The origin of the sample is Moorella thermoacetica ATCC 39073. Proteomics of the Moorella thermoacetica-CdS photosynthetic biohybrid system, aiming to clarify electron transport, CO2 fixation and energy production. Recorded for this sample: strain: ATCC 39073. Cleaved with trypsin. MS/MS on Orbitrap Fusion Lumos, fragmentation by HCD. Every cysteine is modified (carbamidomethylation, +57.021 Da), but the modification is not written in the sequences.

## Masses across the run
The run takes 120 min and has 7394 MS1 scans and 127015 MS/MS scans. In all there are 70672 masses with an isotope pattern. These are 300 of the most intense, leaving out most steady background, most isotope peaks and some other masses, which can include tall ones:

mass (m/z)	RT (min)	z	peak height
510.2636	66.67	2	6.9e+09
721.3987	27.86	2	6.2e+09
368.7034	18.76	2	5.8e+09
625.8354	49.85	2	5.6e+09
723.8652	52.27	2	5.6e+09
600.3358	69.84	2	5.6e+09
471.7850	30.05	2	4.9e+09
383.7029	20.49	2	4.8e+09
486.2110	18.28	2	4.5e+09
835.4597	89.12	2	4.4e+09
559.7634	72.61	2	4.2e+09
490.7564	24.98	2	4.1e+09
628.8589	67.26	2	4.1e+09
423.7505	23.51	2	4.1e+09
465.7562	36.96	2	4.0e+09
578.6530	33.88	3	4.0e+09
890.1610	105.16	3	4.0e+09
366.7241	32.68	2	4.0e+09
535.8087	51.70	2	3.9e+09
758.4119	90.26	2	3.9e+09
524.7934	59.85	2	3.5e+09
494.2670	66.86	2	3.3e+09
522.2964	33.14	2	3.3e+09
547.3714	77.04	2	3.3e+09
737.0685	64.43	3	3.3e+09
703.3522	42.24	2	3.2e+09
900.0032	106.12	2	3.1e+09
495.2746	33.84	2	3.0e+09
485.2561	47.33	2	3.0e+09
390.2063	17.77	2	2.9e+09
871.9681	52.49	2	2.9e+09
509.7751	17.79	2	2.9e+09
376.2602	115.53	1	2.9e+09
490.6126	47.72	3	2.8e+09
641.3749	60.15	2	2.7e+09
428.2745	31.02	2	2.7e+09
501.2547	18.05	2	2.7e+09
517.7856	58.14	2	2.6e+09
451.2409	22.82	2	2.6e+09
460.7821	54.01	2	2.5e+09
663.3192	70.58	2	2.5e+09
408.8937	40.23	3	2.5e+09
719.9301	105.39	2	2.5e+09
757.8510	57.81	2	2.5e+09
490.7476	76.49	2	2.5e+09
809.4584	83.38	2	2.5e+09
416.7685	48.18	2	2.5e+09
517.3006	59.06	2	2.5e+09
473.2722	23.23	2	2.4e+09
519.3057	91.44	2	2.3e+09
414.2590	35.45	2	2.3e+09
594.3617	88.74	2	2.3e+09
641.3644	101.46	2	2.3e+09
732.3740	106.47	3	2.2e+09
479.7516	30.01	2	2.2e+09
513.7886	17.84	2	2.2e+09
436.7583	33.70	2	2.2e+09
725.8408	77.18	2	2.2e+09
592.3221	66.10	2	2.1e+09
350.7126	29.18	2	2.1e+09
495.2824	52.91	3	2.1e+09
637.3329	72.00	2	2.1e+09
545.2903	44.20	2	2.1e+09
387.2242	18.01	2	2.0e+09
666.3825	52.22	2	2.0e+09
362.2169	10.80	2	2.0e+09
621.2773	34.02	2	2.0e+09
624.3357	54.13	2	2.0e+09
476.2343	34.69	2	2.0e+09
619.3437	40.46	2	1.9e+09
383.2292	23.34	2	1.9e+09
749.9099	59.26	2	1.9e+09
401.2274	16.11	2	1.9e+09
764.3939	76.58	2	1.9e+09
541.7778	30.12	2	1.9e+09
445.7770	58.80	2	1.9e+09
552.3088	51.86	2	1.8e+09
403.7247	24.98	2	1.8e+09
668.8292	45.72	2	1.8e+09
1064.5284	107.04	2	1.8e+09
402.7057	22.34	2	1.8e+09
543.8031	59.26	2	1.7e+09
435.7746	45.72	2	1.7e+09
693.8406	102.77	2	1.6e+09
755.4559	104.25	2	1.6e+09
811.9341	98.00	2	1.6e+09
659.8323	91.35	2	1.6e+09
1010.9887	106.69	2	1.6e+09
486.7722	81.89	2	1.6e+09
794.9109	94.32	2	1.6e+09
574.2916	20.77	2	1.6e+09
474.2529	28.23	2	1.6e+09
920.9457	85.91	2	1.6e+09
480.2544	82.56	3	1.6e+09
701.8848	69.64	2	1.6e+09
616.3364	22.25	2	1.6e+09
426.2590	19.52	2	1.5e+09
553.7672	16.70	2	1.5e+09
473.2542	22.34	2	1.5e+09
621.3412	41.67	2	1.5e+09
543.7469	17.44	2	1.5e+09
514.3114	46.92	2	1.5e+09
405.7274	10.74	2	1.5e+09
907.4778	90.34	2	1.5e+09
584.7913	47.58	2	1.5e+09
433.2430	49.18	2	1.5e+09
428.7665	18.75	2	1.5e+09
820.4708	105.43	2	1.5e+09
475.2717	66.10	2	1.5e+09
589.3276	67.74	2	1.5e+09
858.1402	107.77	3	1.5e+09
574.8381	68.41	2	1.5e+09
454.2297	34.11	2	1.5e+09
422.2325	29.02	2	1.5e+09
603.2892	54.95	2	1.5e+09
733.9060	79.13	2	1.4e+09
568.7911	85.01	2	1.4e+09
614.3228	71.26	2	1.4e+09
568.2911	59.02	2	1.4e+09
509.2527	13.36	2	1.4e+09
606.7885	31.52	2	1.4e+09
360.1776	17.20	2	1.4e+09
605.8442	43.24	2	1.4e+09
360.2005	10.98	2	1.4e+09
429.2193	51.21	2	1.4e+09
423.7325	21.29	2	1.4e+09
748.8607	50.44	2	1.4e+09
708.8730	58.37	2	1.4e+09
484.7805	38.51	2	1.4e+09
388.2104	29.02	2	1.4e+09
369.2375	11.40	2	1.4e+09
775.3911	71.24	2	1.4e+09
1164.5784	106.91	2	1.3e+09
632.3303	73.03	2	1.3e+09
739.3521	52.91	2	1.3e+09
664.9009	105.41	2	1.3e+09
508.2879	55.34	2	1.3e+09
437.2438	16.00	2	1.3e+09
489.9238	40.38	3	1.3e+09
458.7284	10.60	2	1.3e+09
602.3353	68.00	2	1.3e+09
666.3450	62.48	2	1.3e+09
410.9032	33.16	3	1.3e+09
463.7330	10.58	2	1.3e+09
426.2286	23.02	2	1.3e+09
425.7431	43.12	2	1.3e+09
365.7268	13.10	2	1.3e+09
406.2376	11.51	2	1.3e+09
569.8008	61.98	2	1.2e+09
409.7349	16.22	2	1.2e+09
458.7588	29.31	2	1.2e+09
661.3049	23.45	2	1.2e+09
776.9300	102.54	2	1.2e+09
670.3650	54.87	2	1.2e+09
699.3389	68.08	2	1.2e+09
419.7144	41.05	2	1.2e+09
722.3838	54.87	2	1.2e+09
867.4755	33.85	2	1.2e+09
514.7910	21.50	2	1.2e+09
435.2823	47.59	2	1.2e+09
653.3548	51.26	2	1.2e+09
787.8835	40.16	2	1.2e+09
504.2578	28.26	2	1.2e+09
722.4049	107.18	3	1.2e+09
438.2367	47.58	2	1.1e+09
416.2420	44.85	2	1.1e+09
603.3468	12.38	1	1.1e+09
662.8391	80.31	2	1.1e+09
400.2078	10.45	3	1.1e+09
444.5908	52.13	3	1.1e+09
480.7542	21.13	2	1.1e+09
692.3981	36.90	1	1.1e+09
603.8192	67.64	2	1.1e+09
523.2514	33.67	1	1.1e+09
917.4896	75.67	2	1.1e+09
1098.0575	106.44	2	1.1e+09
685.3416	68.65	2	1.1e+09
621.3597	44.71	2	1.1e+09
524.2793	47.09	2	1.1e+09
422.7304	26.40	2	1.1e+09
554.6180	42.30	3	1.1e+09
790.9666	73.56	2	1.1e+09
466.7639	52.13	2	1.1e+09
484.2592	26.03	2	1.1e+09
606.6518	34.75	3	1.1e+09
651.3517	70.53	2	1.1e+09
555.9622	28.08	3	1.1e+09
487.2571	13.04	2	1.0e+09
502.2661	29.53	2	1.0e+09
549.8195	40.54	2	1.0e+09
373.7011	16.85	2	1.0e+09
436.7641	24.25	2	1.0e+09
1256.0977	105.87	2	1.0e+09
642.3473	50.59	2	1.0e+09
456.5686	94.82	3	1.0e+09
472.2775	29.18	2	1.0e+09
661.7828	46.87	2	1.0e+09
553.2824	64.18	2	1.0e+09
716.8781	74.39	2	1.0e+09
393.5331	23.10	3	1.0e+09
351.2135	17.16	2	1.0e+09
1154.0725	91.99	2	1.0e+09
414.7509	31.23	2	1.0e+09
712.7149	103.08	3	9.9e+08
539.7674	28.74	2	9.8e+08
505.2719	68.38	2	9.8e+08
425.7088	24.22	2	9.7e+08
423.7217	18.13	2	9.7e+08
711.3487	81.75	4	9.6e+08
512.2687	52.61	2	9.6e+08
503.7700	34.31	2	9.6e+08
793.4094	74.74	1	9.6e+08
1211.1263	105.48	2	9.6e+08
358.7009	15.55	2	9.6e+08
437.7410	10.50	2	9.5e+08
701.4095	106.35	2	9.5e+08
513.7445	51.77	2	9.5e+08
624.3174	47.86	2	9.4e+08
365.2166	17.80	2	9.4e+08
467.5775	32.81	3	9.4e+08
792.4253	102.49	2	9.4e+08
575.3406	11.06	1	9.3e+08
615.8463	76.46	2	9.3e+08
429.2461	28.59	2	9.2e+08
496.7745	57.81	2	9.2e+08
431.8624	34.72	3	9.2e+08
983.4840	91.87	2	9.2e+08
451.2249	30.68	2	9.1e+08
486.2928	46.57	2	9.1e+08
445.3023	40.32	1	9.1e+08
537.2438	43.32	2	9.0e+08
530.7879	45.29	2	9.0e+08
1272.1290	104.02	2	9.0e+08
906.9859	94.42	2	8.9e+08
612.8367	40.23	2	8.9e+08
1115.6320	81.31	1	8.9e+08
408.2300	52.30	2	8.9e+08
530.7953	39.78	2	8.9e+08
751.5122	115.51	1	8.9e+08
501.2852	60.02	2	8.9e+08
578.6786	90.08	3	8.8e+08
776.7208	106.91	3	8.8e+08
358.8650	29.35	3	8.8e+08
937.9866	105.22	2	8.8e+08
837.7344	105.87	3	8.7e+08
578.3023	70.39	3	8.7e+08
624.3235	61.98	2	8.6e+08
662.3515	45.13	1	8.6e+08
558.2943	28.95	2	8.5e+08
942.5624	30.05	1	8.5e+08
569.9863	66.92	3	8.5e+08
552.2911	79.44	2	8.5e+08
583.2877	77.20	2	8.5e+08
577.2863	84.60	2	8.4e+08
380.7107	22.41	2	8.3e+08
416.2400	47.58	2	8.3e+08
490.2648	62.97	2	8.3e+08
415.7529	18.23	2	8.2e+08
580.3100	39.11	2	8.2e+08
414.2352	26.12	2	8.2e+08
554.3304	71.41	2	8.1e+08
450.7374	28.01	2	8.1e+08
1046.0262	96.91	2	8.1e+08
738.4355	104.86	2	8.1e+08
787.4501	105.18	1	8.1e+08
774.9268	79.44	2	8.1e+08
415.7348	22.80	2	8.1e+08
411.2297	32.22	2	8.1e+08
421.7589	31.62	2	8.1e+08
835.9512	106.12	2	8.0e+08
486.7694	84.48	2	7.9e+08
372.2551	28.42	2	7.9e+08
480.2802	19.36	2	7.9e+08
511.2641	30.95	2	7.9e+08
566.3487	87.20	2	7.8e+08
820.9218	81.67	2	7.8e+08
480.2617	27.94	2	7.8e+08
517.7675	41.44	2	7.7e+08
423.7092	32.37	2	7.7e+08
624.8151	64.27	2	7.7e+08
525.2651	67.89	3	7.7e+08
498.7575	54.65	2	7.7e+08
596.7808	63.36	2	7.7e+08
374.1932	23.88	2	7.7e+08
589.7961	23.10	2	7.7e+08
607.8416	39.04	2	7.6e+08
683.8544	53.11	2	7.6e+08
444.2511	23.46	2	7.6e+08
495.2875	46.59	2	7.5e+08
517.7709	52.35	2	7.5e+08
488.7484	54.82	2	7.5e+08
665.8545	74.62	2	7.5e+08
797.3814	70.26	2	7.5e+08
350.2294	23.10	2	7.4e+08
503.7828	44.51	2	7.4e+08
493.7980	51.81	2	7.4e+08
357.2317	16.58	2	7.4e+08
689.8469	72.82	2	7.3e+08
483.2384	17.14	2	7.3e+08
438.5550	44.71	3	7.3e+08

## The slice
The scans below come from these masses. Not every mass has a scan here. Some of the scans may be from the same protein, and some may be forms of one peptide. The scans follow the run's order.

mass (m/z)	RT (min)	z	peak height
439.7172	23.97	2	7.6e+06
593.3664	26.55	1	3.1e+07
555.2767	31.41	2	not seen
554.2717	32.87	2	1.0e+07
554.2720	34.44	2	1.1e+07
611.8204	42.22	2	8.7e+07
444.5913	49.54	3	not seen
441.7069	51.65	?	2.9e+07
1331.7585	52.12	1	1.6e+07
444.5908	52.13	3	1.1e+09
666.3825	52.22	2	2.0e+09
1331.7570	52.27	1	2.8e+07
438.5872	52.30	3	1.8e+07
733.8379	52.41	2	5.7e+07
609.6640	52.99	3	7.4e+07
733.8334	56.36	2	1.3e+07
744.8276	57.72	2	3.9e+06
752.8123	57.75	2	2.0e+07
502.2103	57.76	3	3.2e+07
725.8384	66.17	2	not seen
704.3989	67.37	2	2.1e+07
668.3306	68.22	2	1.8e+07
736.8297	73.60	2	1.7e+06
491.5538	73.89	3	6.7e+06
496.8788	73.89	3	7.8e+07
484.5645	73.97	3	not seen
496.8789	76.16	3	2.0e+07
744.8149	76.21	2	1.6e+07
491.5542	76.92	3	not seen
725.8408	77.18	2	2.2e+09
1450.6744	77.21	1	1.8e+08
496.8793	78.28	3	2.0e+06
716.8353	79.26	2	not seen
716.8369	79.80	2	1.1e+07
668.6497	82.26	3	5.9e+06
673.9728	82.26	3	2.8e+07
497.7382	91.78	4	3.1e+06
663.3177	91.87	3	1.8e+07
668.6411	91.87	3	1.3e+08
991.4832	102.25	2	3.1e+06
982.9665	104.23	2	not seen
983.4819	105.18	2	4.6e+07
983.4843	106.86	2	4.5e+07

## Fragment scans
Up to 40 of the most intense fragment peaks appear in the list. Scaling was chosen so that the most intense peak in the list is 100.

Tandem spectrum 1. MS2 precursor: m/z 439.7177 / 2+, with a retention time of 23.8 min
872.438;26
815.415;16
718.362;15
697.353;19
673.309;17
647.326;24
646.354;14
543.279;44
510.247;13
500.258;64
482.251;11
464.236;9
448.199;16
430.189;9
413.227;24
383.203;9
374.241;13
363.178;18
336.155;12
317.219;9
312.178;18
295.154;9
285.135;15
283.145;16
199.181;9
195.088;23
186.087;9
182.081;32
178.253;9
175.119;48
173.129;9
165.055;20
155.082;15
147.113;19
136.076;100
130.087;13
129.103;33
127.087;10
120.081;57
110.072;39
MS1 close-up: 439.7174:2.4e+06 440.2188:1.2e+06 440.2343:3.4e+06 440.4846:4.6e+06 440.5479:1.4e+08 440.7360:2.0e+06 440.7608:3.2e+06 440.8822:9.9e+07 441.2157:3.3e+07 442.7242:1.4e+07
Peptide call: none found

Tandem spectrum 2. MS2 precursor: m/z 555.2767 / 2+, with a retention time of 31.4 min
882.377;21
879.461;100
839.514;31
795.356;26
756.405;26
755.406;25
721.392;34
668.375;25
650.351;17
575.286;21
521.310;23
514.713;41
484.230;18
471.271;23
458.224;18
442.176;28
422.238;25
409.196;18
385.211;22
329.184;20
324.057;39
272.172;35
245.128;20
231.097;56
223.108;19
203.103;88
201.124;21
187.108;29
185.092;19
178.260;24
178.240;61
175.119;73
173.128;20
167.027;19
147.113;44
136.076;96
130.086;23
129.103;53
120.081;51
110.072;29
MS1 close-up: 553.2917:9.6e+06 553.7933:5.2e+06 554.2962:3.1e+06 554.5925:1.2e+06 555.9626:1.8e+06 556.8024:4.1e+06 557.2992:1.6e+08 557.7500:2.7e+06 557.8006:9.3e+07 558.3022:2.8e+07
Peptide call: TESAAEVFQK, 99%
From: Copper amine oxidase-like protein (Moth_2343, Q2RG10)
Ion assignments: y1 (147.113) | y3 (422.238) | y4 (521.310) | y5 (650.351) | y6 (721.392) | y8 (879.461) | b2 (231.097) | y1-H2O (129.103) | y1-NH3 (130.086) | a2 (203.103) | immonium F (120.081)

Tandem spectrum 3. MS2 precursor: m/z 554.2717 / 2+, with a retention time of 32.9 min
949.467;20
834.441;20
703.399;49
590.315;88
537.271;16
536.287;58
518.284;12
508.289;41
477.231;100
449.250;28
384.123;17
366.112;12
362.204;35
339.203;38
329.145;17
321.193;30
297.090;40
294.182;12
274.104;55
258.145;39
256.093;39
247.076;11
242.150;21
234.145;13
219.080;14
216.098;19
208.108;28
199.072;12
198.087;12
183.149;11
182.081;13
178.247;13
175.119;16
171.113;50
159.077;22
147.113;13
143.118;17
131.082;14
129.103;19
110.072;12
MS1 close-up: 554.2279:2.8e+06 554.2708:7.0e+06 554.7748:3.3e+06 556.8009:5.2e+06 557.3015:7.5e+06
Peptide call: ASDMLIDGASK, 99%
From: Copper amine oxidase-like protein (Moth_2343, Q2RG10)
Ion assignments: y1 (147.113) | y2 (234.145) | y4 (362.204) | y5 (477.231) | y6 (590.315) | y7 (703.399) | y8 (834.441) | y9 (949.467) | b2 (159.077) | b3 (274.104) | y1-H2O (129.103) | b3-H2O (256.093) | a2 (131.082) | internal GAS-H2O (198.087) | internal GAS (216.098) | internal DM-CO (219.080) | internal DM (247.076)

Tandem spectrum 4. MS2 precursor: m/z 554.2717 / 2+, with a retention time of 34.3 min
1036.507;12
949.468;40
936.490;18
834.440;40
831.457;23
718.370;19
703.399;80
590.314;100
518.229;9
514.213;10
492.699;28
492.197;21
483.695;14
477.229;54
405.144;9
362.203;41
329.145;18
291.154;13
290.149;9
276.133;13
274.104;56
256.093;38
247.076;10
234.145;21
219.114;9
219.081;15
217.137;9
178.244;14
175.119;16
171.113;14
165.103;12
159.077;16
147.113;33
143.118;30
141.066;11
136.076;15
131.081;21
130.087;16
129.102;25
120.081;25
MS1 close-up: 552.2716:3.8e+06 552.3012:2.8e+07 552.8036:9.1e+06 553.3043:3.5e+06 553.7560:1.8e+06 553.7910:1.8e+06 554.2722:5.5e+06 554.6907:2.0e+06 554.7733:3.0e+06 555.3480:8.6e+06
Same precursor as scan 3. Recurring here: scan 3's y1, y2, y4, y5, y6, y7, y8 and y9.
Peptide call: ASDMLIDGASK, 99%
From: Copper amine oxidase-like protein (Moth_2343, Q2RG10)
Ion assignments: y1 (147.113) | y2 (234.145) | y4 (362.203) | y5 (477.229) | y6 (590.314) | y7 (703.399) | y8 (834.440) | y9 (949.468) | y10 (1036.507) | b2 (159.077) | b3 (274.104) | b4 (405.144) | b5 (518.229) | y1-H2O (129.102) | y1-NH3 (130.087) | b2-H2O (141.066) | b3-H2O (256.093) | a2 (131.081) | internal DM-CO (219.081) | internal DM (247.076)

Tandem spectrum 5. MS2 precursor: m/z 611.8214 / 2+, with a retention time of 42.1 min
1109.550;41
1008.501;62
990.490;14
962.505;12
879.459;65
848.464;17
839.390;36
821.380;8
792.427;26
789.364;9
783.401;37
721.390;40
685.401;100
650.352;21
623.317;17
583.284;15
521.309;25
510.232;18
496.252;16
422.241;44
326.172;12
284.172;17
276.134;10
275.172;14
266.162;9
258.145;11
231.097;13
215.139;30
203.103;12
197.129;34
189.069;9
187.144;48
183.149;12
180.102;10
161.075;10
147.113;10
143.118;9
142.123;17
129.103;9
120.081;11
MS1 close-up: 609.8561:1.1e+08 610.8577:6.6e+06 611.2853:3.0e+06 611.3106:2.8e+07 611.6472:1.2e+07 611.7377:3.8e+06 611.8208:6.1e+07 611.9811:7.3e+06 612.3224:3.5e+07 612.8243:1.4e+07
Against scan 2, the neutral mass is about 113.09 Da heavier. Shared peaks include that scan's y1, y3, y4, y5, y6 and y8.
Peptide call: ITESAAEVFQK, 99%
From: Copper amine oxidase-like protein (Moth_2343, Q2RG10)
Ion assignments: y1 (147.113) | y2 (275.172) | y3 (422.241) | y4 (521.309) | y5 (650.352) | y6 (721.390) | y7 (792.427) | y8 (879.459) | y9 (1008.501) | y10 (1109.550) | b2 (215.139) | y1-H2O (129.103) | y2-NH3 (258.145) | y9-H2O (990.490) | b2-H2O (197.129) | b3-H2O (326.172) | a2 (187.144) | internal TE-CO (203.103) | internal TE (231.097) | internal FQ (276.134) | immonium F (120.081)

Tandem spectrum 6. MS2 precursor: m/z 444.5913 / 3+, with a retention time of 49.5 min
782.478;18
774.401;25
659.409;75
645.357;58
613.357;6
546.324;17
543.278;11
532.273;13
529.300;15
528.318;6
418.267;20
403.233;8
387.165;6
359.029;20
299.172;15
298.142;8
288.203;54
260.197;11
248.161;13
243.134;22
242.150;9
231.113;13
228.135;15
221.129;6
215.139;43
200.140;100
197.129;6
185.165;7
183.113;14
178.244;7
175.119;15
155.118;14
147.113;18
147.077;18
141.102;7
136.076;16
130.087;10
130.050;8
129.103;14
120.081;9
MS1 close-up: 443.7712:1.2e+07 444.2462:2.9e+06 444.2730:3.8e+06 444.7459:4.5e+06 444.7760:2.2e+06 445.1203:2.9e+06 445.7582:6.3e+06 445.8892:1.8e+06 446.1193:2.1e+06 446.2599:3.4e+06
Peptide call: KLDADPGYLVIK, 90%
From: Copper amine oxidase-like protein (Moth_2343, Q2RG10)
Ion assignments: y1 (147.113) | y2 (260.197) | b5 (543.278) | y1-H2O (129.103) | y1-NH3 (130.087) | immonium Y (136.076)
Likely interfering peptide: LELEDIR, charge 2, m/z 444.25; its peaks: y1 (175.119) | b2 (243.134) | y2 (288.203) | y3 (403.233) | y4 (532.273) | y5 (645.357) | y6 (774.401)

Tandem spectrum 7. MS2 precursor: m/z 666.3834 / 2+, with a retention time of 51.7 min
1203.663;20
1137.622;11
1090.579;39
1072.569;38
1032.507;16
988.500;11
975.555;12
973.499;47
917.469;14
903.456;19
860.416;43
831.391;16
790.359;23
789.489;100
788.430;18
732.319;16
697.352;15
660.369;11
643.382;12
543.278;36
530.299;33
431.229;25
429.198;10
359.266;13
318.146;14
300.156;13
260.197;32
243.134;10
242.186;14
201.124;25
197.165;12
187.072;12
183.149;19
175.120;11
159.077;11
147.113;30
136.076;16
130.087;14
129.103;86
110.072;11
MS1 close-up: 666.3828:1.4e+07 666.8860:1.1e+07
The same neutral mass as scan 6, at another charge, but 2 min later. The peaks in common include that scan's b5, y1 and y2.
Peptide call: KLDADPGYLVIK, 99%
From: Copper amine oxidase-like protein (Moth_2343, Q2RG10)
Ion assignments: y1 (147.113) | y2 (260.197) | y3 (359.266) | y7 (789.489) | y9 (975.555) | y10 (1090.579) | y11 (1203.663) | b2 (242.186) | b5 (543.278) | b7 (697.352) | b8 (860.416) | b9 (973.499) | b10 (1072.569) | y1-H2O (129.103) | y1-NH3 (130.087) | internal DA-CO (159.077) | internal DA (187.072) | internal LDA (300.156) | internal PGY (318.146) | internal PGYL (431.229) | internal PGYLV (530.299) | internal PGYLVI (643.382) | immonium Y (136.076)
Likely interfering peptide: DLNAEQEALTAR, charge 2, m/z 665.83; its peaks: y1 (175.120) | y6 (660.369) | y7 (788.430) | y8 (917.469) | y9 (988.500)

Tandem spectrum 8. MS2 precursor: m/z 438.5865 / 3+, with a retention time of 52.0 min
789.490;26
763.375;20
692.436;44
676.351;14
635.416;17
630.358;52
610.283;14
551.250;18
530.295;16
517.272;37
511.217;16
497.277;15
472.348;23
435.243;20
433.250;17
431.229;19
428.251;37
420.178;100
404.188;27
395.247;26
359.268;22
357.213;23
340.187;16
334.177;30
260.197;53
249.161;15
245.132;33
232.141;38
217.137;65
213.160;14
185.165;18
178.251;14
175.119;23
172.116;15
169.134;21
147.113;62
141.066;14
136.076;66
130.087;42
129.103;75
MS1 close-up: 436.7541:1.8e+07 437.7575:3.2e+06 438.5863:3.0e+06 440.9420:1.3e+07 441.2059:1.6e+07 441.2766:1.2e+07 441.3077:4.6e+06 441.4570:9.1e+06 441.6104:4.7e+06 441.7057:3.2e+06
Compared with scan 7, the neutral mass is about 18.01 Da lighter. Recurring here: that scan's y1, y2, y3 and y7.
Peptide call: KLDAD[Dehydrated]PGYLVIK, 90%
From: Copper amine oxidase-like protein (Moth_2343, Q2RG10)
Ion assignments: y1 (147.113) | y2 (260.197) | y3 (359.268) | y4 (472.348) | y5 (635.416) | y6 (692.436) | y7 (789.490) | y7 2+ (395.247) | b3 (357.213) | b4 (428.251) | y1-H2O (129.103) | y1-NH3 (130.087) | y8-NH3 2+ (435.243) | b3-NH3 (340.187) | internal GYL (334.177) | internal PGYL (431.229) | internal PGYLV (530.295) | immonium Y (136.076)

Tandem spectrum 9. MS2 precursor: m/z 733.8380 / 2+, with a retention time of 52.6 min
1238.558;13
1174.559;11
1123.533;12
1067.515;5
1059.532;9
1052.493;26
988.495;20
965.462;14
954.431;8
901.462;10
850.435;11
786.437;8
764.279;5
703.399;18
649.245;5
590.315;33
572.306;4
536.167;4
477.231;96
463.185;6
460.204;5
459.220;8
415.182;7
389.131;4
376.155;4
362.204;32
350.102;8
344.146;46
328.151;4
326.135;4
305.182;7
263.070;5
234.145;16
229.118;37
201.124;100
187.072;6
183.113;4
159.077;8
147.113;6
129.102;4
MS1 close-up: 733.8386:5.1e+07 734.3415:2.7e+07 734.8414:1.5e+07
Compared with scan 3, this peptide measures about 359.13 Da heavier. Recurring here: that scan's y1, y2, y4, y5, y6 and y7.
Peptide call: DLDASDM[Oxidation]LIDGASK, 99%
From: Copper amine oxidase-like protein (Moth_2343, Q2RG10)
Ion assignments: y1 (147.113) | y2 (234.145) | y3 (305.182) | y4 (362.204) | y5 (477.231) | y6 (590.315) | y7 (703.399) | y8 (850.435) | y9 (965.462) | y10 (1052.493) | y11 (1123.533) | y12 (1238.558) | b2 (229.118) | b3 (344.146) | b4 (415.182) | b7 (764.279) | y1-H2O (129.102) | y5-H2O (459.220) | y5-NH3 (460.204) | y6-H2O (572.306) | y8-CH4SO (786.437) | y9-CH4SO (901.462) | y10-CH4SO (988.495) | y11-CH4SO (1059.532) | y12-CH4SO (1174.559) | b3-H2O (326.135) | a2 (201.124) | internal AS (159.077) | internal DA (187.072) | internal DM[Oxidation] (263.070) | internal SDM[Oxidation] (350.102) | internal DM[Oxidation]L (376.155) | internal DASD (389.131) | internal SDM[Oxidation]L (463.185)

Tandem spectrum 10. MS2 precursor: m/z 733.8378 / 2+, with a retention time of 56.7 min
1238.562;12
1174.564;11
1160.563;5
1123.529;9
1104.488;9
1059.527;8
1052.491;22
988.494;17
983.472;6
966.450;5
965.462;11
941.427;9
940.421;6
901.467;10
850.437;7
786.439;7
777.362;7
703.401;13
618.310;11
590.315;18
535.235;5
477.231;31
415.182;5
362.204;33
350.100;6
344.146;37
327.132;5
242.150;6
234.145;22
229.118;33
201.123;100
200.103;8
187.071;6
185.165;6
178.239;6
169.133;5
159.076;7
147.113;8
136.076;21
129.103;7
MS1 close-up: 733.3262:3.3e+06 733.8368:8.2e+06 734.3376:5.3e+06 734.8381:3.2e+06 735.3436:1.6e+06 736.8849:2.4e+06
The same precursor as scan 9, but 4 min later. The peaks in common include scan 9's y5, y6, y7, y8, y9, y10, y11 and y12.
Peptide call: DLDASDM[Oxidation]LIDGASK, 99%
From: Copper amine oxidase-like protein (Moth_2343, Q2RG10)
Ion assignments: y1 (147.113) | y2 (234.145) | y4 (362.204) | y5 (477.231) | y6 (590.315) | y7 (703.401) | y8 (850.437) | y9 (965.462) | y10 (1052.491) | y11 (1123.529) | y12 (1238.562) | b2 (229.118) | b3 (344.146) | b4 (415.182) | y1-H2O (129.103) | y8-CH4SO (786.439) | y9-CH4SO (901.467) | y10-CH4SO (988.494) | y11-CH4SO (1059.527) | y12-CH4SO (1174.564) | a2 (201.123) | internal AS (159.076) | internal DA (187.071) | internal SDM[Oxidation] (350.100)
Likely interfering peptide: GAAYYYLEGEDSK, charge 2, m/z 733.33; its peaks: b3 (200.103) | y5 (535.235) | y7 (777.362) | y8 (940.421)

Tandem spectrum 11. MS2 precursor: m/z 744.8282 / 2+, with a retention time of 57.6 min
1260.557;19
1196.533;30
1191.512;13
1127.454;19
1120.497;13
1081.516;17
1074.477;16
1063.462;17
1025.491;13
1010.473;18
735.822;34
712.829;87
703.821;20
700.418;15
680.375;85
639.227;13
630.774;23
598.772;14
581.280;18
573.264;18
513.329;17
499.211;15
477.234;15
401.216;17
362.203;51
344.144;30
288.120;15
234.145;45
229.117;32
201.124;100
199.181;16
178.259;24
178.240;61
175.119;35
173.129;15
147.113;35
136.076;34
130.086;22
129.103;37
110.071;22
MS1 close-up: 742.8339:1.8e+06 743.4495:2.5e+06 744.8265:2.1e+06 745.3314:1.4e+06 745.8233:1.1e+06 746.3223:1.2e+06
Compared with scan 9, this peptide measures about 21.98 Da heavier. The peaks in common include that scan's b2, b3, y1, y2, y4 and y5. Shifted by that mass: scan 9's y10 to 1074.477, y12 to 1260.557.
Peptide call: DLDASDM[Oxidation]LIDGASK plus a sodium ion in place of a proton (+21.982 Da), site not determined, 90%
From: Copper amine oxidase-like protein (Moth_2343, Q2RG10)
Ion assignments: y1 (147.113) | y2 (234.145) | y4 (362.203) | y5 (477.234) | y10 (1074.477) | y11 2+ (573.264) | y12 (1260.557) | y12 2+ (630.774) | b2 (229.117) | b3 (344.144) | b6 (639.227) | b10 (1127.454) | y1-H2O (129.103) | y1-NH3 (130.086) | y10-CH4SO (1010.473) | y11-CH4SO (1081.516) | y12-CH4SO 2+ (598.772) | b10-CH4SO (1063.462) | b12-CH4SO (1191.512) | a2 (201.124) | parent-CH4SO 2+ (712.829) | parent-H2O 2+ (735.822)

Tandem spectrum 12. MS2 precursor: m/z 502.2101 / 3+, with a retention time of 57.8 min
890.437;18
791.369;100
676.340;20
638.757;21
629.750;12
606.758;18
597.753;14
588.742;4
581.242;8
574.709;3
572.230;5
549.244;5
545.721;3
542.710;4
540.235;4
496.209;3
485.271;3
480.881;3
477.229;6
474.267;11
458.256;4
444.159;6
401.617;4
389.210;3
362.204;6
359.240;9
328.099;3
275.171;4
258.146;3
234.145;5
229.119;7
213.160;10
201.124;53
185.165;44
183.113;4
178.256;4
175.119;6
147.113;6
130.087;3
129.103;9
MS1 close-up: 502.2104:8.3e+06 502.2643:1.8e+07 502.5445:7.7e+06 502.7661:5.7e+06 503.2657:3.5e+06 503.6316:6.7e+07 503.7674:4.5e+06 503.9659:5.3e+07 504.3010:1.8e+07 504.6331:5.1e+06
Against scan 9, the neutral mass is about 37.95 Da heavier. Recurring here: that scan's b2, y1, y2, y4 and y5.
Peptide call: DLDASDM[Oxidation]LIDGASK plus a calcium ion in place of two protons (+37.947 Da), site not determined, 90%
From: Copper amine oxidase-like protein (Moth_2343, Q2RG10)
Ion assignments: y1 (147.113) | y2 (234.145) | y4 (362.204) | y5 (477.229) | y10 2+ (545.721) | y11 2+ (581.242) | y12 2+ (638.757) | b2 (229.119) | y1-H2O (129.103) | y1-NH3 (130.087) | y11-CH4SO 2+ (549.244) | y12-CH4SO 2+ (606.758) | y12-H2O 2+ (629.750) | a2 (201.124) | parent-CH4SO 3+ (480.881) | parent-H2O 3+ (496.209)

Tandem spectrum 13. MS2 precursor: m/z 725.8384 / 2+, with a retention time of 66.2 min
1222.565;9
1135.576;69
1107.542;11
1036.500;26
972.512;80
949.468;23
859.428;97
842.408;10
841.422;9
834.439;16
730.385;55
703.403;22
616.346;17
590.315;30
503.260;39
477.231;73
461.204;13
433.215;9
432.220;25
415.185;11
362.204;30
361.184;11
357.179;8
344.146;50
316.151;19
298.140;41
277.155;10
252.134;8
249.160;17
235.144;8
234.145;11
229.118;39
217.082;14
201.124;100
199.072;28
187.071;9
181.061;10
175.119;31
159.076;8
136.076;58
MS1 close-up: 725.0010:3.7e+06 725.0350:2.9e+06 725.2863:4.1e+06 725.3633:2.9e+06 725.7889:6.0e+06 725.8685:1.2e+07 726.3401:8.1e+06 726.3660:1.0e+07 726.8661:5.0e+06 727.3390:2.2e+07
Relative to scan 10, the neutral mass is about 16.00 Da lighter. Shared peaks include scan 10's b2, b3, b4, y2, y4, y5, y6 and y7. Moved by the same mass: scan 10's y8 to 834.439, y9 to 949.468, y10 to 1036.500, y11 to 1107.542, y12 to 1222.565.
Peptide call: DLDASDMLIDGASK, 99%
From: Copper amine oxidase-like protein (Moth_2343, Q2RG10)
Ion assignments: y2 (234.145) | y4 (362.204) | y5 (477.231) | y6 (590.315) | y7 (703.403) | y8 (834.439) | y9 (949.468) | y10 (1036.500) | y11 (1107.542) | y12 (1222.565) | b2 (229.118) | b3 (344.146) | b4 (415.185) | a2 (201.124) | a3 (316.151) | internal AS (159.076) | internal DA (187.071) | internal IDGA (357.179)
Likely interfering peptide: ESVYLENLAAADR, charge 2, m/z 725.86; its peaks: y1 (175.119) | b2 (217.082) | y3 (361.184) | y4 (432.220) | y5 (503.260) | y6 (616.346) | y7 (730.385) | y8 (859.428) | y9 (972.512) | y10 (1135.576)

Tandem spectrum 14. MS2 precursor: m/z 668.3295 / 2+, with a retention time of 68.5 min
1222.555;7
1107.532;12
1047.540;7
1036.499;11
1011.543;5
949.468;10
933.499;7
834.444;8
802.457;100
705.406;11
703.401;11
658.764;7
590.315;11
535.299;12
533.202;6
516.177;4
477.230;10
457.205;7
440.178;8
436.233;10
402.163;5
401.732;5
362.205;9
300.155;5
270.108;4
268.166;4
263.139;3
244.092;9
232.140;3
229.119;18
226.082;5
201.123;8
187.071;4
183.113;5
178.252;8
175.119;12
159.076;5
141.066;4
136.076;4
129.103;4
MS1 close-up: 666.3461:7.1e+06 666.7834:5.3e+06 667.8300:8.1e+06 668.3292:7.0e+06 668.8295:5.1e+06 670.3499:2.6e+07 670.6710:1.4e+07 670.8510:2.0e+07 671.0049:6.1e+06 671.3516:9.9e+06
Compared with scan 13, the neutral mass is about 115.02 Da lighter. Recurring here: that scan's y5, y6, y7, y8, y9, y10, y11 and y12.
Peptide call: LDASDMLIDGASK, 99%
From: Copper amine oxidase-like protein (Moth_2343, Q2RG10)
Ion assignments: y4 (362.205) | y5 (477.230) | y6 (590.315) | y7 (703.401) | y8 (834.444) | y9 (949.468) | y10 (1036.499) | y11 (1107.532) | y12 (1222.555) | b2 (229.119) | b3 (300.155) | y1-H2O (129.103) | a2 (201.123) | internal DGA (244.092)

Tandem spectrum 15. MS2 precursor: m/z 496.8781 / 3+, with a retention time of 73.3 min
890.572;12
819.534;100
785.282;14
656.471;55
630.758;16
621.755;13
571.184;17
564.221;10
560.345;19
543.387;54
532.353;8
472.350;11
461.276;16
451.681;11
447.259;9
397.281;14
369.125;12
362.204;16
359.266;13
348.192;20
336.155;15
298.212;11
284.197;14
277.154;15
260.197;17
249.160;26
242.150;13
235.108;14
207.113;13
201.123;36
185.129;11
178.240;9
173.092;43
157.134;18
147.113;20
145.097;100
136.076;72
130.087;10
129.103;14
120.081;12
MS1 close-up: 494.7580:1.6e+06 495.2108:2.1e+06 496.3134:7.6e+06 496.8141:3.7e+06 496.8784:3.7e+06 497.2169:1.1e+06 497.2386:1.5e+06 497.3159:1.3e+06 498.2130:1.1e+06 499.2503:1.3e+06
Peptide call: DLDASDMLIDGASK with a calcium ion in place of two protons (+37.947 Da); the site is not settled, 40%
From: Copper amine oxidase-like protein (Moth_2343, Q2RG10), if the peptide is right
Ion assignments: y1 (147.113) | y4 (362.204) | y12 2+ (630.758) | y1-H2O (129.103) | y1-NH3 (130.087) | y4-NH3 2+ (173.092) | y12-H2O 2+ (621.755) | a2 (201.123)

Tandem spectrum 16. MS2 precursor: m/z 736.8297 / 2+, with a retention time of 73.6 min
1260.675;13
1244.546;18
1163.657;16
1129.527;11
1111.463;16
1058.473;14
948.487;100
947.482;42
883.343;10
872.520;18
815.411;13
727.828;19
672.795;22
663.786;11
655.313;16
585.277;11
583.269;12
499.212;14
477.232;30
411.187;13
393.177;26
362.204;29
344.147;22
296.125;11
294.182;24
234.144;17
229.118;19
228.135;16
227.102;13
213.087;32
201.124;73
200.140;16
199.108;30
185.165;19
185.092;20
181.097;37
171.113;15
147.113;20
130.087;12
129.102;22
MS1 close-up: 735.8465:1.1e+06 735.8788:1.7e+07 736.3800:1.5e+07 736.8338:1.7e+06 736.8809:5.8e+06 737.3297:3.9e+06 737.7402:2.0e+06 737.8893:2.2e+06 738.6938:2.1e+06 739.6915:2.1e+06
Compared with scan 11, this peptide measures about 16.00 Da lighter. The peaks in common include scan 11's b2, b3, y1, y2, y4 and y5. Moved by the same mass: that scan's b10 to 1111.463, y10 to 1058.473, y12 to 1244.546.
Peptide call: DLDASDMLIDGASK with a sodium ion in place of a proton (+21.982 Da); the site is not settled, 90%
From: Copper amine oxidase-like protein (Moth_2343, Q2RG10)
Ion assignments: y1 (147.113) | y2 (234.144) | y4 (362.204) | y5 (477.232) | y10 (1058.473) | y11 (1129.527) | y12 (1244.546) | b2 (229.118) | b3 (344.147) | b8 (883.343) | b10 (1111.463) | y1-H2O (129.102) | y1-NH3 (130.087) | a2 (201.124) | parent-H2O 2+ (727.828)

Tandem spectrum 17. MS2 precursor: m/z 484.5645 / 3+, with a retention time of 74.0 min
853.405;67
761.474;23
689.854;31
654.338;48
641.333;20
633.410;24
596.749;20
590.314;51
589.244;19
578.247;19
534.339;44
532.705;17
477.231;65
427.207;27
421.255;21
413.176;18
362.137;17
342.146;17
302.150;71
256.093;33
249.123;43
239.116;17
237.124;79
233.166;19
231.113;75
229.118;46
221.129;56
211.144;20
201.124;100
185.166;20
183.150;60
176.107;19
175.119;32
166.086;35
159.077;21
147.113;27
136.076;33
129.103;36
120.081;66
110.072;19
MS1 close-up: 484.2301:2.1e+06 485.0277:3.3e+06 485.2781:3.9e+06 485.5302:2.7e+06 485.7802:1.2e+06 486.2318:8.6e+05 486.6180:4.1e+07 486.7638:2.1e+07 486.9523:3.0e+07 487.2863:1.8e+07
Peptide call: DLDASDMLIDGASK selected as M+1, 80%
From: Copper amine oxidase-like protein (Moth_2343, Q2RG10), if the peptide is right
Ion assignments: y1 (147.113) | y5 (477.231) | y5 2+ (239.116) | y6 (590.314) | b2 (229.118) | y1-H2O (129.103) | a2 (201.124)

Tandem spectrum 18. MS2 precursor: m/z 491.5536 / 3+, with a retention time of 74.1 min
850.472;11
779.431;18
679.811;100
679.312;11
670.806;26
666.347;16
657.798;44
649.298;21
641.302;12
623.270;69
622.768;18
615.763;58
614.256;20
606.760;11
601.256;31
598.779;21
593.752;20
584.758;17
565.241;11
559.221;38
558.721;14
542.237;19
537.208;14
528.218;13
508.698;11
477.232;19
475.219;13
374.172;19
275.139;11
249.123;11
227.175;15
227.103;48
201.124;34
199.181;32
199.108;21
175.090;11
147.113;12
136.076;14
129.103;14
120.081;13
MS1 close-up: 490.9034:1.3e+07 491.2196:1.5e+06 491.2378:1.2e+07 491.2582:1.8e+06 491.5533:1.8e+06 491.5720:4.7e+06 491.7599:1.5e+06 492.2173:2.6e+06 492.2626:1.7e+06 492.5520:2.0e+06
Peptide call: DLDASDMLIDGASK with a sodium ion in place of a proton (+21.982 Da); the site is not settled, 40%
From: Copper amine oxidase-like protein (Moth_2343, Q2RG10), if the peptide is right
Ion assignments: y1 (147.113) | y5 (477.232) | y12 2+ (622.768) | y13 2+ (679.312) | y1-H2O (129.103) | y12-NH3 2+ (614.256) | y13-NH3 2+ (670.806) | a2 (201.124)

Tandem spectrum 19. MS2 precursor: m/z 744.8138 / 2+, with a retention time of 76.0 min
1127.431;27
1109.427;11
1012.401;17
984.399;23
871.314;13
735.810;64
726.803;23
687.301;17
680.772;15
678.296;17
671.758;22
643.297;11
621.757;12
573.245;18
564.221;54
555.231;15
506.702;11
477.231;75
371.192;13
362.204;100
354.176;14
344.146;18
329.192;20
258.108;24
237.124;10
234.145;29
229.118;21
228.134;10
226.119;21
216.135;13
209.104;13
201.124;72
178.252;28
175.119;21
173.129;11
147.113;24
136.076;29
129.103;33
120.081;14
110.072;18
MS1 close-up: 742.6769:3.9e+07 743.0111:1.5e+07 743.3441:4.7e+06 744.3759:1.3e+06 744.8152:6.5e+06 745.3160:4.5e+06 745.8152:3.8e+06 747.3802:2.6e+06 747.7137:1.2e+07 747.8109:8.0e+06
Against scan 12, the neutral mass is about 16.00 Da lighter. Recurring here: scan 12's b2, y1, y2, y4 and y5. Moved by the same mass, divided by the ion's charge: that scan's y11 2+ to 573.245.
Peptide call: DLDASDMLIDGASK, carrying a calcium ion in place of two protons (+37.947 Da) at an undetermined site, 90%
From: Copper amine oxidase-like protein (Moth_2343, Q2RG10)
Ion assignments: y1 (147.113) | y2 (234.145) | y4 (362.204) | y5 (477.231) | y11 2+ (573.245) | y13 2+ (687.301) | b2 (229.118) | b3 (344.146) | b9 (1012.401) | b10 (1127.431) | y1-H2O (129.103) | y2-H2O (216.135) | y12-H2O 2+ (621.757) | y13-H2O 2+ (678.296) | a2 (201.124) | a9 (984.399) | parent-H2O 2+ (735.810)

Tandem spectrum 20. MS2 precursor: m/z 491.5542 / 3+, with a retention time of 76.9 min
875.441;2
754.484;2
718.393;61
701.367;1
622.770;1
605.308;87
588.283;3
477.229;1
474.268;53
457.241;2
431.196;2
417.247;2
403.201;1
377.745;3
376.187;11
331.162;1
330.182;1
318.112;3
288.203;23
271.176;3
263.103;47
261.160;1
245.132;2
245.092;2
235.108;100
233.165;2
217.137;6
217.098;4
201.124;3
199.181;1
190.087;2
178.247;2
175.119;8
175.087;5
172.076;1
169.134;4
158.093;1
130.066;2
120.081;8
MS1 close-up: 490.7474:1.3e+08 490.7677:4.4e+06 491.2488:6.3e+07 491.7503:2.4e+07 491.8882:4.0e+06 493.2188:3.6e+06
Peptide call: DLDASDMLIDGASK plus a sodium ion in place of a proton (+21.982 Da), site not determined, 35%
From: Copper amine oxidase-like protein (Moth_2343, Q2RG10), if the peptide is right
Ion assignments: y5 (477.229) | y12 2+ (622.770) | a2 (201.124)

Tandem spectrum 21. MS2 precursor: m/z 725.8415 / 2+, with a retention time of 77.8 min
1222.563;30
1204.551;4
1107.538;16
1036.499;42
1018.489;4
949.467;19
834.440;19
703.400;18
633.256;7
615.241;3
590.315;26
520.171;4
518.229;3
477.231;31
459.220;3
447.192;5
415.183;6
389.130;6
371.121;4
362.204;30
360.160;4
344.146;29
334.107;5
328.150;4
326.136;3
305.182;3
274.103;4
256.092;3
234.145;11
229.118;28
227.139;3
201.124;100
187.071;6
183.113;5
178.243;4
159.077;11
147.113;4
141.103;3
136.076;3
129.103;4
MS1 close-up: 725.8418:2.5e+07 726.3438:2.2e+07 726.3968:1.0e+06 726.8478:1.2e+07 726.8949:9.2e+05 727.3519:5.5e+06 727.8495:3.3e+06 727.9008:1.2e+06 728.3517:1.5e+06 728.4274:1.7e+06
The same precursor as scan 13, but 12 min later. Recurring here: that scan's y5, y6, y7, y8, y9, y10, y11 and y12.
Peptide call: DLDASDMLIDGASK, 99%
From: Copper amine oxidase-like protein (Moth_2343, Q2RG10)
Ion assignments: y1 (147.113) | y2 (234.145) | y3 (305.182) | y4 (362.204) | y5 (477.231) | y6 (590.315) | y7 (703.400) | y8 (834.440) | y9 (949.467) | y10 (1036.499) | y11 (1107.538) | y12 (1222.563) | b2 (229.118) | b3 (344.146) | b4 (415.183) | y1-H2O (129.103) | y5-H2O (459.220) | y10-H2O (1018.489) | y12-H2O (1204.551) | b3-H2O (326.136) | a2 (201.124) | internal AS (159.077) | internal DA (187.071) | internal DAS-H2O (256.092) | internal DAS (274.103) | internal SDM (334.107) | internal DML (360.160) | internal DASD (389.130) | internal SDML (447.192)

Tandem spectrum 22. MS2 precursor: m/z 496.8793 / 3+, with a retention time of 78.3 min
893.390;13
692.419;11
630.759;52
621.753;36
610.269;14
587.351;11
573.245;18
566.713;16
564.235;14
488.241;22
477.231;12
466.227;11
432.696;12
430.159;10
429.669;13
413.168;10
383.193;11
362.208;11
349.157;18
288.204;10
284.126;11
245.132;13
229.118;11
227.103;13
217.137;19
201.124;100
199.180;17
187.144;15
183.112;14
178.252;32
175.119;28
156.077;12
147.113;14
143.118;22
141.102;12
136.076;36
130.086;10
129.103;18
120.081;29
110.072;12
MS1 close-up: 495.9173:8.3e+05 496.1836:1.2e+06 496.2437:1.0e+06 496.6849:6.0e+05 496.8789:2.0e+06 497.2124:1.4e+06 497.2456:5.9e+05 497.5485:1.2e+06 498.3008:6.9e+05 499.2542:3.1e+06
Peptide call: DLDASDMLIDGASK + a calcium ion in place of two protons (+37.947 Da) (site open), 40%
From: Copper amine oxidase-like protein (Moth_2343, Q2RG10), if the peptide is right
Ion assignments: y1 (147.113) | y4 (362.208) | y5 (477.231) | y11 2+ (573.245) | y12 2+ (630.759) | b2 (229.118) | y1-H2O (129.103) | y1-NH3 (130.086) | y11-H2O 2+ (564.235) | y12-H2O 2+ (621.753) | a2 (201.124)

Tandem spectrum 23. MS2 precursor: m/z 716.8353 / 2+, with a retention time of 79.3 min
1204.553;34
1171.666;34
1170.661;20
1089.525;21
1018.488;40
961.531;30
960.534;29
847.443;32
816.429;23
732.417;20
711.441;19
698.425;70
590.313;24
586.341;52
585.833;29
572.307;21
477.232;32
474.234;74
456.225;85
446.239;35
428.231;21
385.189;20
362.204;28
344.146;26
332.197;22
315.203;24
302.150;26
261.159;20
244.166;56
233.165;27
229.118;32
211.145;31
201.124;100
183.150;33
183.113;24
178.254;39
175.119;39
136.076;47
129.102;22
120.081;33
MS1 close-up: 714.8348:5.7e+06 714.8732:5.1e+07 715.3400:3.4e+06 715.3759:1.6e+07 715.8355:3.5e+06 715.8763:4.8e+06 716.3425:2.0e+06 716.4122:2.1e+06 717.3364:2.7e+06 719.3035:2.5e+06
Peptide call: unassigned

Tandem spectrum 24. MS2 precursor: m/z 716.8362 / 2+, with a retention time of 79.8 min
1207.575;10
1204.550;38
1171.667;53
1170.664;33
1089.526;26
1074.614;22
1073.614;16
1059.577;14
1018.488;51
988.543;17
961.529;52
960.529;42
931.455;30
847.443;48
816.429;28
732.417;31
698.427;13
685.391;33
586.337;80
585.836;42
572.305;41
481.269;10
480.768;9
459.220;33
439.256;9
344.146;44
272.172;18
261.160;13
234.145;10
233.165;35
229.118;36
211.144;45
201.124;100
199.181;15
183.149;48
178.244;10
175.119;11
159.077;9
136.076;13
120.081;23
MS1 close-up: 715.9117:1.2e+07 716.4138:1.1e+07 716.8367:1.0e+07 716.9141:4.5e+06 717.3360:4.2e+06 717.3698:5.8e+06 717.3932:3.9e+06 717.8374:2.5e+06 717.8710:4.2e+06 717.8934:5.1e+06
Relative to scan 13, this peptide measures about 18.00 Da lighter. The peaks in common include scan 13's b2, b3 and y2. Shifted by that mass: scan 13's y5 to 459.220, y6 to 572.305, y7 to 685.391, y8 to 816.429, y9 to 931.455.
Peptide call: DLDASDMLID[Dehydrated]GASK, 75%; else DLDASDMLIDGAS[Dehydrated]K, 10%
From: Copper amine oxidase-like protein (Moth_2343, Q2RG10)
Ion assignments for the first candidate: y2 (234.145) | y5 (459.220) | y6 (572.305) | y7 (685.391) | y8 (816.429) | y9 (931.455) | y10 (1018.488) | y11 (1089.526) | y12 (1204.550) | b2 (229.118) | b3 (344.146) | a2 (201.124)

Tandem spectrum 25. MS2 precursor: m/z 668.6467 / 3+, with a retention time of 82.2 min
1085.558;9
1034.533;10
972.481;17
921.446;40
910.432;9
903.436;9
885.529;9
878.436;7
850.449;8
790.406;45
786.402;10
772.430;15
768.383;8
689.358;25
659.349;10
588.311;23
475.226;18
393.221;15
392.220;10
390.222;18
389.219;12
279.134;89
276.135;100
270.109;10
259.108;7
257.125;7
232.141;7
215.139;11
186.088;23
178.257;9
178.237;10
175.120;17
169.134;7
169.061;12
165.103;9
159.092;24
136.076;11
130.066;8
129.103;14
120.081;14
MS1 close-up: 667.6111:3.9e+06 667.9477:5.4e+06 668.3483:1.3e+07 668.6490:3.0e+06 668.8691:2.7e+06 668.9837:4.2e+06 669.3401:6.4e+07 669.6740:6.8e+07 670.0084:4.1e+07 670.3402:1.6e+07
Peptide call: none found

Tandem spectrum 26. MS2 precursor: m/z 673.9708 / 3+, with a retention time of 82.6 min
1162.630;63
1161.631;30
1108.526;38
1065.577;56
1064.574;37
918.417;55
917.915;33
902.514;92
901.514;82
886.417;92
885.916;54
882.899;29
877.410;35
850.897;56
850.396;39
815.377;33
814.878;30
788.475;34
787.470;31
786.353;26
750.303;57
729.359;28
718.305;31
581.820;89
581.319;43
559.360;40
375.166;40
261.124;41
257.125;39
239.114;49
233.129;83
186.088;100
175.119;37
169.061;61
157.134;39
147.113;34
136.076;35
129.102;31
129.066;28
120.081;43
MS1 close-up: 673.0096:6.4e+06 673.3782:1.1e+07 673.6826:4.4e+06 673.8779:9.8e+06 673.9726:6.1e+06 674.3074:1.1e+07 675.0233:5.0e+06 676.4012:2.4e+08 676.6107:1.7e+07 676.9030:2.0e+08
Peptide call: no reliable match

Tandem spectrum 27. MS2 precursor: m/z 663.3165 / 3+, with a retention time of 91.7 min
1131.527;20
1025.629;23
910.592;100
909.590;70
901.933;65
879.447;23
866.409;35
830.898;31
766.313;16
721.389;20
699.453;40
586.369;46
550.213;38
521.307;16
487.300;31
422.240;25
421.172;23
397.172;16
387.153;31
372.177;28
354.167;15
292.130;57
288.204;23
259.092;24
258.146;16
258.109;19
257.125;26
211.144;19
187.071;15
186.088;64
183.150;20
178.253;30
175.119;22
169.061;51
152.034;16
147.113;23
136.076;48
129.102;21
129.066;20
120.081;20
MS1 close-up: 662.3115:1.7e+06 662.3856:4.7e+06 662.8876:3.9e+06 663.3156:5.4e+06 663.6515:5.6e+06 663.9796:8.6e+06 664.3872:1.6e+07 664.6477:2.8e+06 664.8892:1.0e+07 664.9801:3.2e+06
Relative to scan 5, this peptide measures about 765.30 Da heavier. Recurring here: that scan's y1, y3, y4, y6 and y8.
Peptide call: GQAAGDLMITESAAEVFQK + a sodium ion in place of a proton (+21.982 Da) (site open), 90%
From: Copper amine oxidase-like protein (Moth_2343, Q2RG10)
Ion assignments: y1 (147.113) | y3 (422.240) | y4 (521.307) | y6 (721.389) | y8 (879.447) | y10 (1131.527) | y15 2+ (830.898) | y16 2+ (866.409) | y17 2+ (901.933) | b2 (186.088) | b3 (257.125) | y1-H2O (129.102) | y2-NH3 (258.146) | b2-NH3 (169.061) | immonium F (120.081)

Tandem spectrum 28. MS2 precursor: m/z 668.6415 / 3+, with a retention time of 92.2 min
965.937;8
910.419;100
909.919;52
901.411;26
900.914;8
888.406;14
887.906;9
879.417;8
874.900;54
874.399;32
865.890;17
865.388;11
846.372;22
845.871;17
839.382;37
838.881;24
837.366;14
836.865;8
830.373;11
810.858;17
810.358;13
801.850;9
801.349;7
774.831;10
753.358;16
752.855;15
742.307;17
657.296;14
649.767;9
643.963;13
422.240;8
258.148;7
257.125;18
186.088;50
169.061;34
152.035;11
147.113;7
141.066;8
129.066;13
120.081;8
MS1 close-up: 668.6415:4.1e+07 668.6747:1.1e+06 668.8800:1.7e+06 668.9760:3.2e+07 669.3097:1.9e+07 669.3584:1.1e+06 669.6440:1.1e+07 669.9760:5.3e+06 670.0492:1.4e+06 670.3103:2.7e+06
Peptide call: GQAAGDLMITESAAEVFQK and a calcium ion in place of two protons (+37.947 Da), position not fixed by the fragments, 40%
From: Copper amine oxidase-like protein (Moth_2343, Q2RG10), if the peptide is right
Ion assignments: y1 (147.113) | y3 (422.240) | y13 2+ (752.855) | y15 2+ (838.881) | y16 2+ (874.399) | y17 2+ (909.919) | b2 (186.088) | b3 (257.125) | y2-NH3 (258.148) | y14-NH3 2+ (801.850) | y15-NH3 2+ (830.373) | y16-H2O 2+ (865.388) | y16-NH3 2+ (865.890) | y17-H2O 2+ (900.914) | y17-NH3 2+ (901.411) | b2-NH3 (169.061) | internal AG (129.066) | immonium F (120.081) | y13 2+ isotope (753.358) | y15 2+ isotope (839.382) | y16 2+ isotope (874.900) | y17 2+ isotope (910.419)

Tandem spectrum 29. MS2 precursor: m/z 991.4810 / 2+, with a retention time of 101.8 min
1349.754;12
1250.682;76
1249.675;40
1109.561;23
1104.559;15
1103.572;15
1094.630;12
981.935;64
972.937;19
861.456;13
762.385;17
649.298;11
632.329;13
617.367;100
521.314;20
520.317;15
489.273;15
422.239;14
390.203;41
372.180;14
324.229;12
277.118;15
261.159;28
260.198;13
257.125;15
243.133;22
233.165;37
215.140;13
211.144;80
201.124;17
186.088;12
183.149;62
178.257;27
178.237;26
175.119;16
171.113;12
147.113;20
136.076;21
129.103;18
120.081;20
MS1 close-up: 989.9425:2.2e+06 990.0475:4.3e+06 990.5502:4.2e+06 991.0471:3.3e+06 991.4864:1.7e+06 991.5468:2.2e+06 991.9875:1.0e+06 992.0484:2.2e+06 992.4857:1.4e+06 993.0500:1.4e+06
Against scan 27, this peptide measures about 5.98 Da lighter. Recurring here: that scan's b2, b3, y1, y3 and y4.
Peptide call: GQAAGDLM[Oxidation]ITESAAEVFQK, 90%
From: Copper amine oxidase-like protein (Moth_2343, Q2RG10)
Ion assignments: y1 (147.113) | y3 (422.239) | y4 (521.314) | y10 (1109.561) | b2 (186.088) | b3 (257.125) | y1-H2O (129.103) | y5-H2O (632.329) | y8-H2O (861.456) | immonium F (120.081)

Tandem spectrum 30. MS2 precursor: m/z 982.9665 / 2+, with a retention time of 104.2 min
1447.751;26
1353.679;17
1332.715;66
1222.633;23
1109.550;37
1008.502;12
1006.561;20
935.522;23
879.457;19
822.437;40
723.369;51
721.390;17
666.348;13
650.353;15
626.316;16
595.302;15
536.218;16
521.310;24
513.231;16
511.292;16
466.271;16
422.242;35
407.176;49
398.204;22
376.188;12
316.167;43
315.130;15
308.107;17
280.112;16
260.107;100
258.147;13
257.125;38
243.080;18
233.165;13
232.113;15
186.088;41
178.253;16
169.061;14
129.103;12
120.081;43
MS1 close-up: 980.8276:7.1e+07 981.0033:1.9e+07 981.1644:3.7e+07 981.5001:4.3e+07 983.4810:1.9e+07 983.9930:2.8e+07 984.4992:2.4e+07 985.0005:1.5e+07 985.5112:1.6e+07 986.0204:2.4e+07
Peptide call: none found

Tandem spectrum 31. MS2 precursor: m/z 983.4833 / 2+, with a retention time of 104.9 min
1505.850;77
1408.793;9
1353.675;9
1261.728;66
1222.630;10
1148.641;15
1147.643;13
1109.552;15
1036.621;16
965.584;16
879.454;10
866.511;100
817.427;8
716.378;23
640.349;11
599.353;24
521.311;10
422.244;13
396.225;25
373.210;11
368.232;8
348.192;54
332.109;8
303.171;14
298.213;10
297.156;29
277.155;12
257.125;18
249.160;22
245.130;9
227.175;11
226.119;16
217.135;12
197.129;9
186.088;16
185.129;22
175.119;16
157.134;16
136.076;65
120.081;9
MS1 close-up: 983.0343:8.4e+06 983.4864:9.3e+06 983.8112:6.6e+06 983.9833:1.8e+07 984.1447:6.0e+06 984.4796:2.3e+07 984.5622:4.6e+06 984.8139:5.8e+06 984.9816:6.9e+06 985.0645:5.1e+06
Relative to scan 29, the neutral mass is about 16.00 Da lighter. The peaks in common include scan 29's b2, b3, y3, y4 and y10.
Peptide call: GQAAGDLMITESAAEVFQK, 90%
From: Copper amine oxidase-like protein (Moth_2343, Q2RG10)
Ion assignments: y3 (422.244) | y4 (521.311) | y8 (879.454) | y10 (1109.552) | y11 (1222.630) | y12 (1353.675) | b2 (186.088) | b3 (257.125) | immonium F (120.081)
Likely interfering peptide: AIYLPFPQAVPAVPVIDR, charge 2, m/z 983.56; its peaks: y1 (175.119) | b2 (185.129) | b3 (348.192) | y5 (599.353) | y8 (866.511) | y9 (965.584) | y10 (1036.621) | y12 (1261.728) | y13 (1408.793) | y14 (1505.850)

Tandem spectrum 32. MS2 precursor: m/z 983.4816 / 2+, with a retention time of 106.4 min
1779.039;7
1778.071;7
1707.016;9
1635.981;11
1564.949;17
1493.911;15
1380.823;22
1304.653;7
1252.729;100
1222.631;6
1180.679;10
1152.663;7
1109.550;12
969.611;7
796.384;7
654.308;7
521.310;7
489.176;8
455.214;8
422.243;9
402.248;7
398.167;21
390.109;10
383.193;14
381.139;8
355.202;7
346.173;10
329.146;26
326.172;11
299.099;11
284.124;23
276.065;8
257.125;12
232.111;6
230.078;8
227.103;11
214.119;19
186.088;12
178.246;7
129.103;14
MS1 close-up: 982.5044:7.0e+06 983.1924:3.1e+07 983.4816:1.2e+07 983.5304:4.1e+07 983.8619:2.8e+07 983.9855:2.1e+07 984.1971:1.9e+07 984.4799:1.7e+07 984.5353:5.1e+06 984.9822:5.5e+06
Same precursor as scan 31. Recurring here: that scan's b2, b3, y3, y4, y10 and y11.
Peptide call: GQAAGDLMITESAAEVFQK, 90%
From: Copper amine oxidase-like protein (Moth_2343, Q2RG10)
Ion assignments: y3 (422.243) | y4 (521.310) | y10 (1109.550) | y11 (1222.631) | b2 (186.088) | b3 (257.125) | y1-H2O (129.103)
Likely interfering peptide: VNDCVGPEVEAAAAALKPGEVLLLENLR, charge 3, m/z 983.19; its peaks: b2 (214.119) | b3 (329.146) | y3 (402.248) | b4 (489.176) | y8 (969.611) | y11 (1252.729) | y12 (1380.823) | y13 (1493.911) | y14 (1564.949) | y15 (1635.981) | y16 (1707.016)

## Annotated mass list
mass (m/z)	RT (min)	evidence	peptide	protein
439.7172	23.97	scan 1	unassigned	-
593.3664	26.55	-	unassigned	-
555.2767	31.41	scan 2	TESAAEVFQK	Copper amine oxidase-like protein (Q2RG10)
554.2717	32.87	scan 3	ASDMLIDGASK	Copper amine oxidase-like protein (Q2RG10)
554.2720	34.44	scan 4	ASDMLIDGASK	Copper amine oxidase-like protein (Q2RG10)
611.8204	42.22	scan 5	ITESAAEVFQK	Copper amine oxidase-like protein (Q2RG10)
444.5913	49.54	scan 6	KLDADPGYLVIK	Copper amine oxidase-like protein (Q2RG10)
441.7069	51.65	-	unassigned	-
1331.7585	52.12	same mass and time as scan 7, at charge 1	KLDADPGYLVIK	Copper amine oxidase-like protein (Q2RG10)
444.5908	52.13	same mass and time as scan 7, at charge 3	KLDADPGYLVIK	Copper amine oxidase-like protein (Q2RG10)
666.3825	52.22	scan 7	KLDADPGYLVIK	Copper amine oxidase-like protein (Q2RG10)
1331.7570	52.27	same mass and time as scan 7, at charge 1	KLDADPGYLVIK	Copper amine oxidase-like protein (Q2RG10)
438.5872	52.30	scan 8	KLDAD[Dehydrated]PGYLVIK	Copper amine oxidase-like protein (Q2RG10)
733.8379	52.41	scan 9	DLDASDM[Oxidation]LIDGASK	Copper amine oxidase-like protein (Q2RG10)
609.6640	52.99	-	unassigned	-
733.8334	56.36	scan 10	DLDASDM[Oxidation]LIDGASK	Copper amine oxidase-like protein (Q2RG10)
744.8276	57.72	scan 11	DLDASDM[Oxidation]LIDGASK + a sodium ion in place of a proton (+21.982 Da) (site open)	Copper amine oxidase-like protein (Q2RG10)
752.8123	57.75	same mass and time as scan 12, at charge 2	DLDASDM[Oxidation]LIDGASK and a calcium ion in place of two protons (+37.947 Da), position not fixed by the fragments	Copper amine oxidase-like protein (Q2RG10)
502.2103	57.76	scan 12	DLDASDM[Oxidation]LIDGASK + a calcium ion in place of two protons (+37.947 Da) (site open)	Copper amine oxidase-like protein (Q2RG10)
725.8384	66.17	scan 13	DLDASDMLIDGASK	Copper amine oxidase-like protein (Q2RG10)
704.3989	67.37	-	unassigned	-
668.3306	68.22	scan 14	LDASDMLIDGASK	Copper amine oxidase-like protein (Q2RG10)
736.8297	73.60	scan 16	DLDASDMLIDGASK, carrying a sodium ion in place of a proton (+21.982 Da) at an undetermined site	Copper amine oxidase-like protein (Q2RG10)
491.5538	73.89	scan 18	DLDASDMLIDGASK with a sodium ion in place of a proton (+21.982 Da) (unlocalised) (only a guess)	Copper amine oxidase-like protein (Q2RG10), if the peptide is right
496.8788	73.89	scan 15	DLDASDMLIDGASK plus a calcium ion in place of two protons (+37.947 Da), site not determined (only a guess)	Copper amine oxidase-like protein (Q2RG10), if the peptide is right
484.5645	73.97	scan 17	DLDASDMLIDGASK selected as M+1 (uncertain)	Copper amine oxidase-like protein (Q2RG10), if the peptide is right
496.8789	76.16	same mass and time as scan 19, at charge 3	DLDASDMLIDGASK, carrying a calcium ion in place of two protons (+37.947 Da) at an undetermined site	Copper amine oxidase-like protein (Q2RG10)
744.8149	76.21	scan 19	DLDASDMLIDGASK with a calcium ion in place of two protons (+37.947 Da); the site is not settled	Copper amine oxidase-like protein (Q2RG10)
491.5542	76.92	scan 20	DLDASDMLIDGASK with a sodium ion in place of a proton (+21.982 Da) (unlocalised) (only a guess)	Copper amine oxidase-like protein (Q2RG10), if the peptide is right
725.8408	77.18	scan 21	DLDASDMLIDGASK	Copper amine oxidase-like protein (Q2RG10)
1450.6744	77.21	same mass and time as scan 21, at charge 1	DLDASDMLIDGASK	Copper amine oxidase-like protein (Q2RG10)
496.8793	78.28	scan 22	DLDASDMLIDGASK, carrying a calcium ion in place of two protons (+37.947 Da) at an undetermined site (only a guess)	Copper amine oxidase-like protein (Q2RG10), if the peptide is right
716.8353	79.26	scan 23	unassigned	-
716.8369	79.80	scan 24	DLDASDMLID[Dehydrated]GASK (site uncertain)	Copper amine oxidase-like protein (Q2RG10)
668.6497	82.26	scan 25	unassigned	-
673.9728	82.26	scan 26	unassigned	-
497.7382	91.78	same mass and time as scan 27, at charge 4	GQAAGDLMITESAAEVFQK plus a sodium ion in place of a proton (+21.982 Da), site not determined	Copper amine oxidase-like protein (Q2RG10)
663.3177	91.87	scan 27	GQAAGDLMITESAAEVFQK plus a sodium ion in place of a proton (+21.982 Da), site not determined	Copper amine oxidase-like protein (Q2RG10)
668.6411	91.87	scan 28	GQAAGDLMITESAAEVFQK with a calcium ion in place of two protons (+37.947 Da) (unlocalised) (only a guess)	Copper amine oxidase-like protein (Q2RG10), if the peptide is right
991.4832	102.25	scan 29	GQAAGDLM[Oxidation]ITESAAEVFQK	Copper amine oxidase-like protein (Q2RG10)
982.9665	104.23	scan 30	unassigned	-
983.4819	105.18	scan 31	GQAAGDLMITESAAEVFQK	Copper amine oxidase-like protein (Q2RG10)
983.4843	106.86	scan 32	GQAAGDLMITESAAEVFQK	Copper amine oxidase-like protein (Q2RG10)

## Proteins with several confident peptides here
- Scans 2, 3, 4, 5, 6, 7, 8, 9, 10, 11, 12, 13, 14, 16, 19, 21, 24, 27, 29, 31 and 32: 7 peptides of Copper amine oxidase-like protein (Moth_2343, Q2RG10). These scans cover residues 474-518 of its 751 residues. Scans 15, 17, 18, 20, 22 and 28 may belong here too.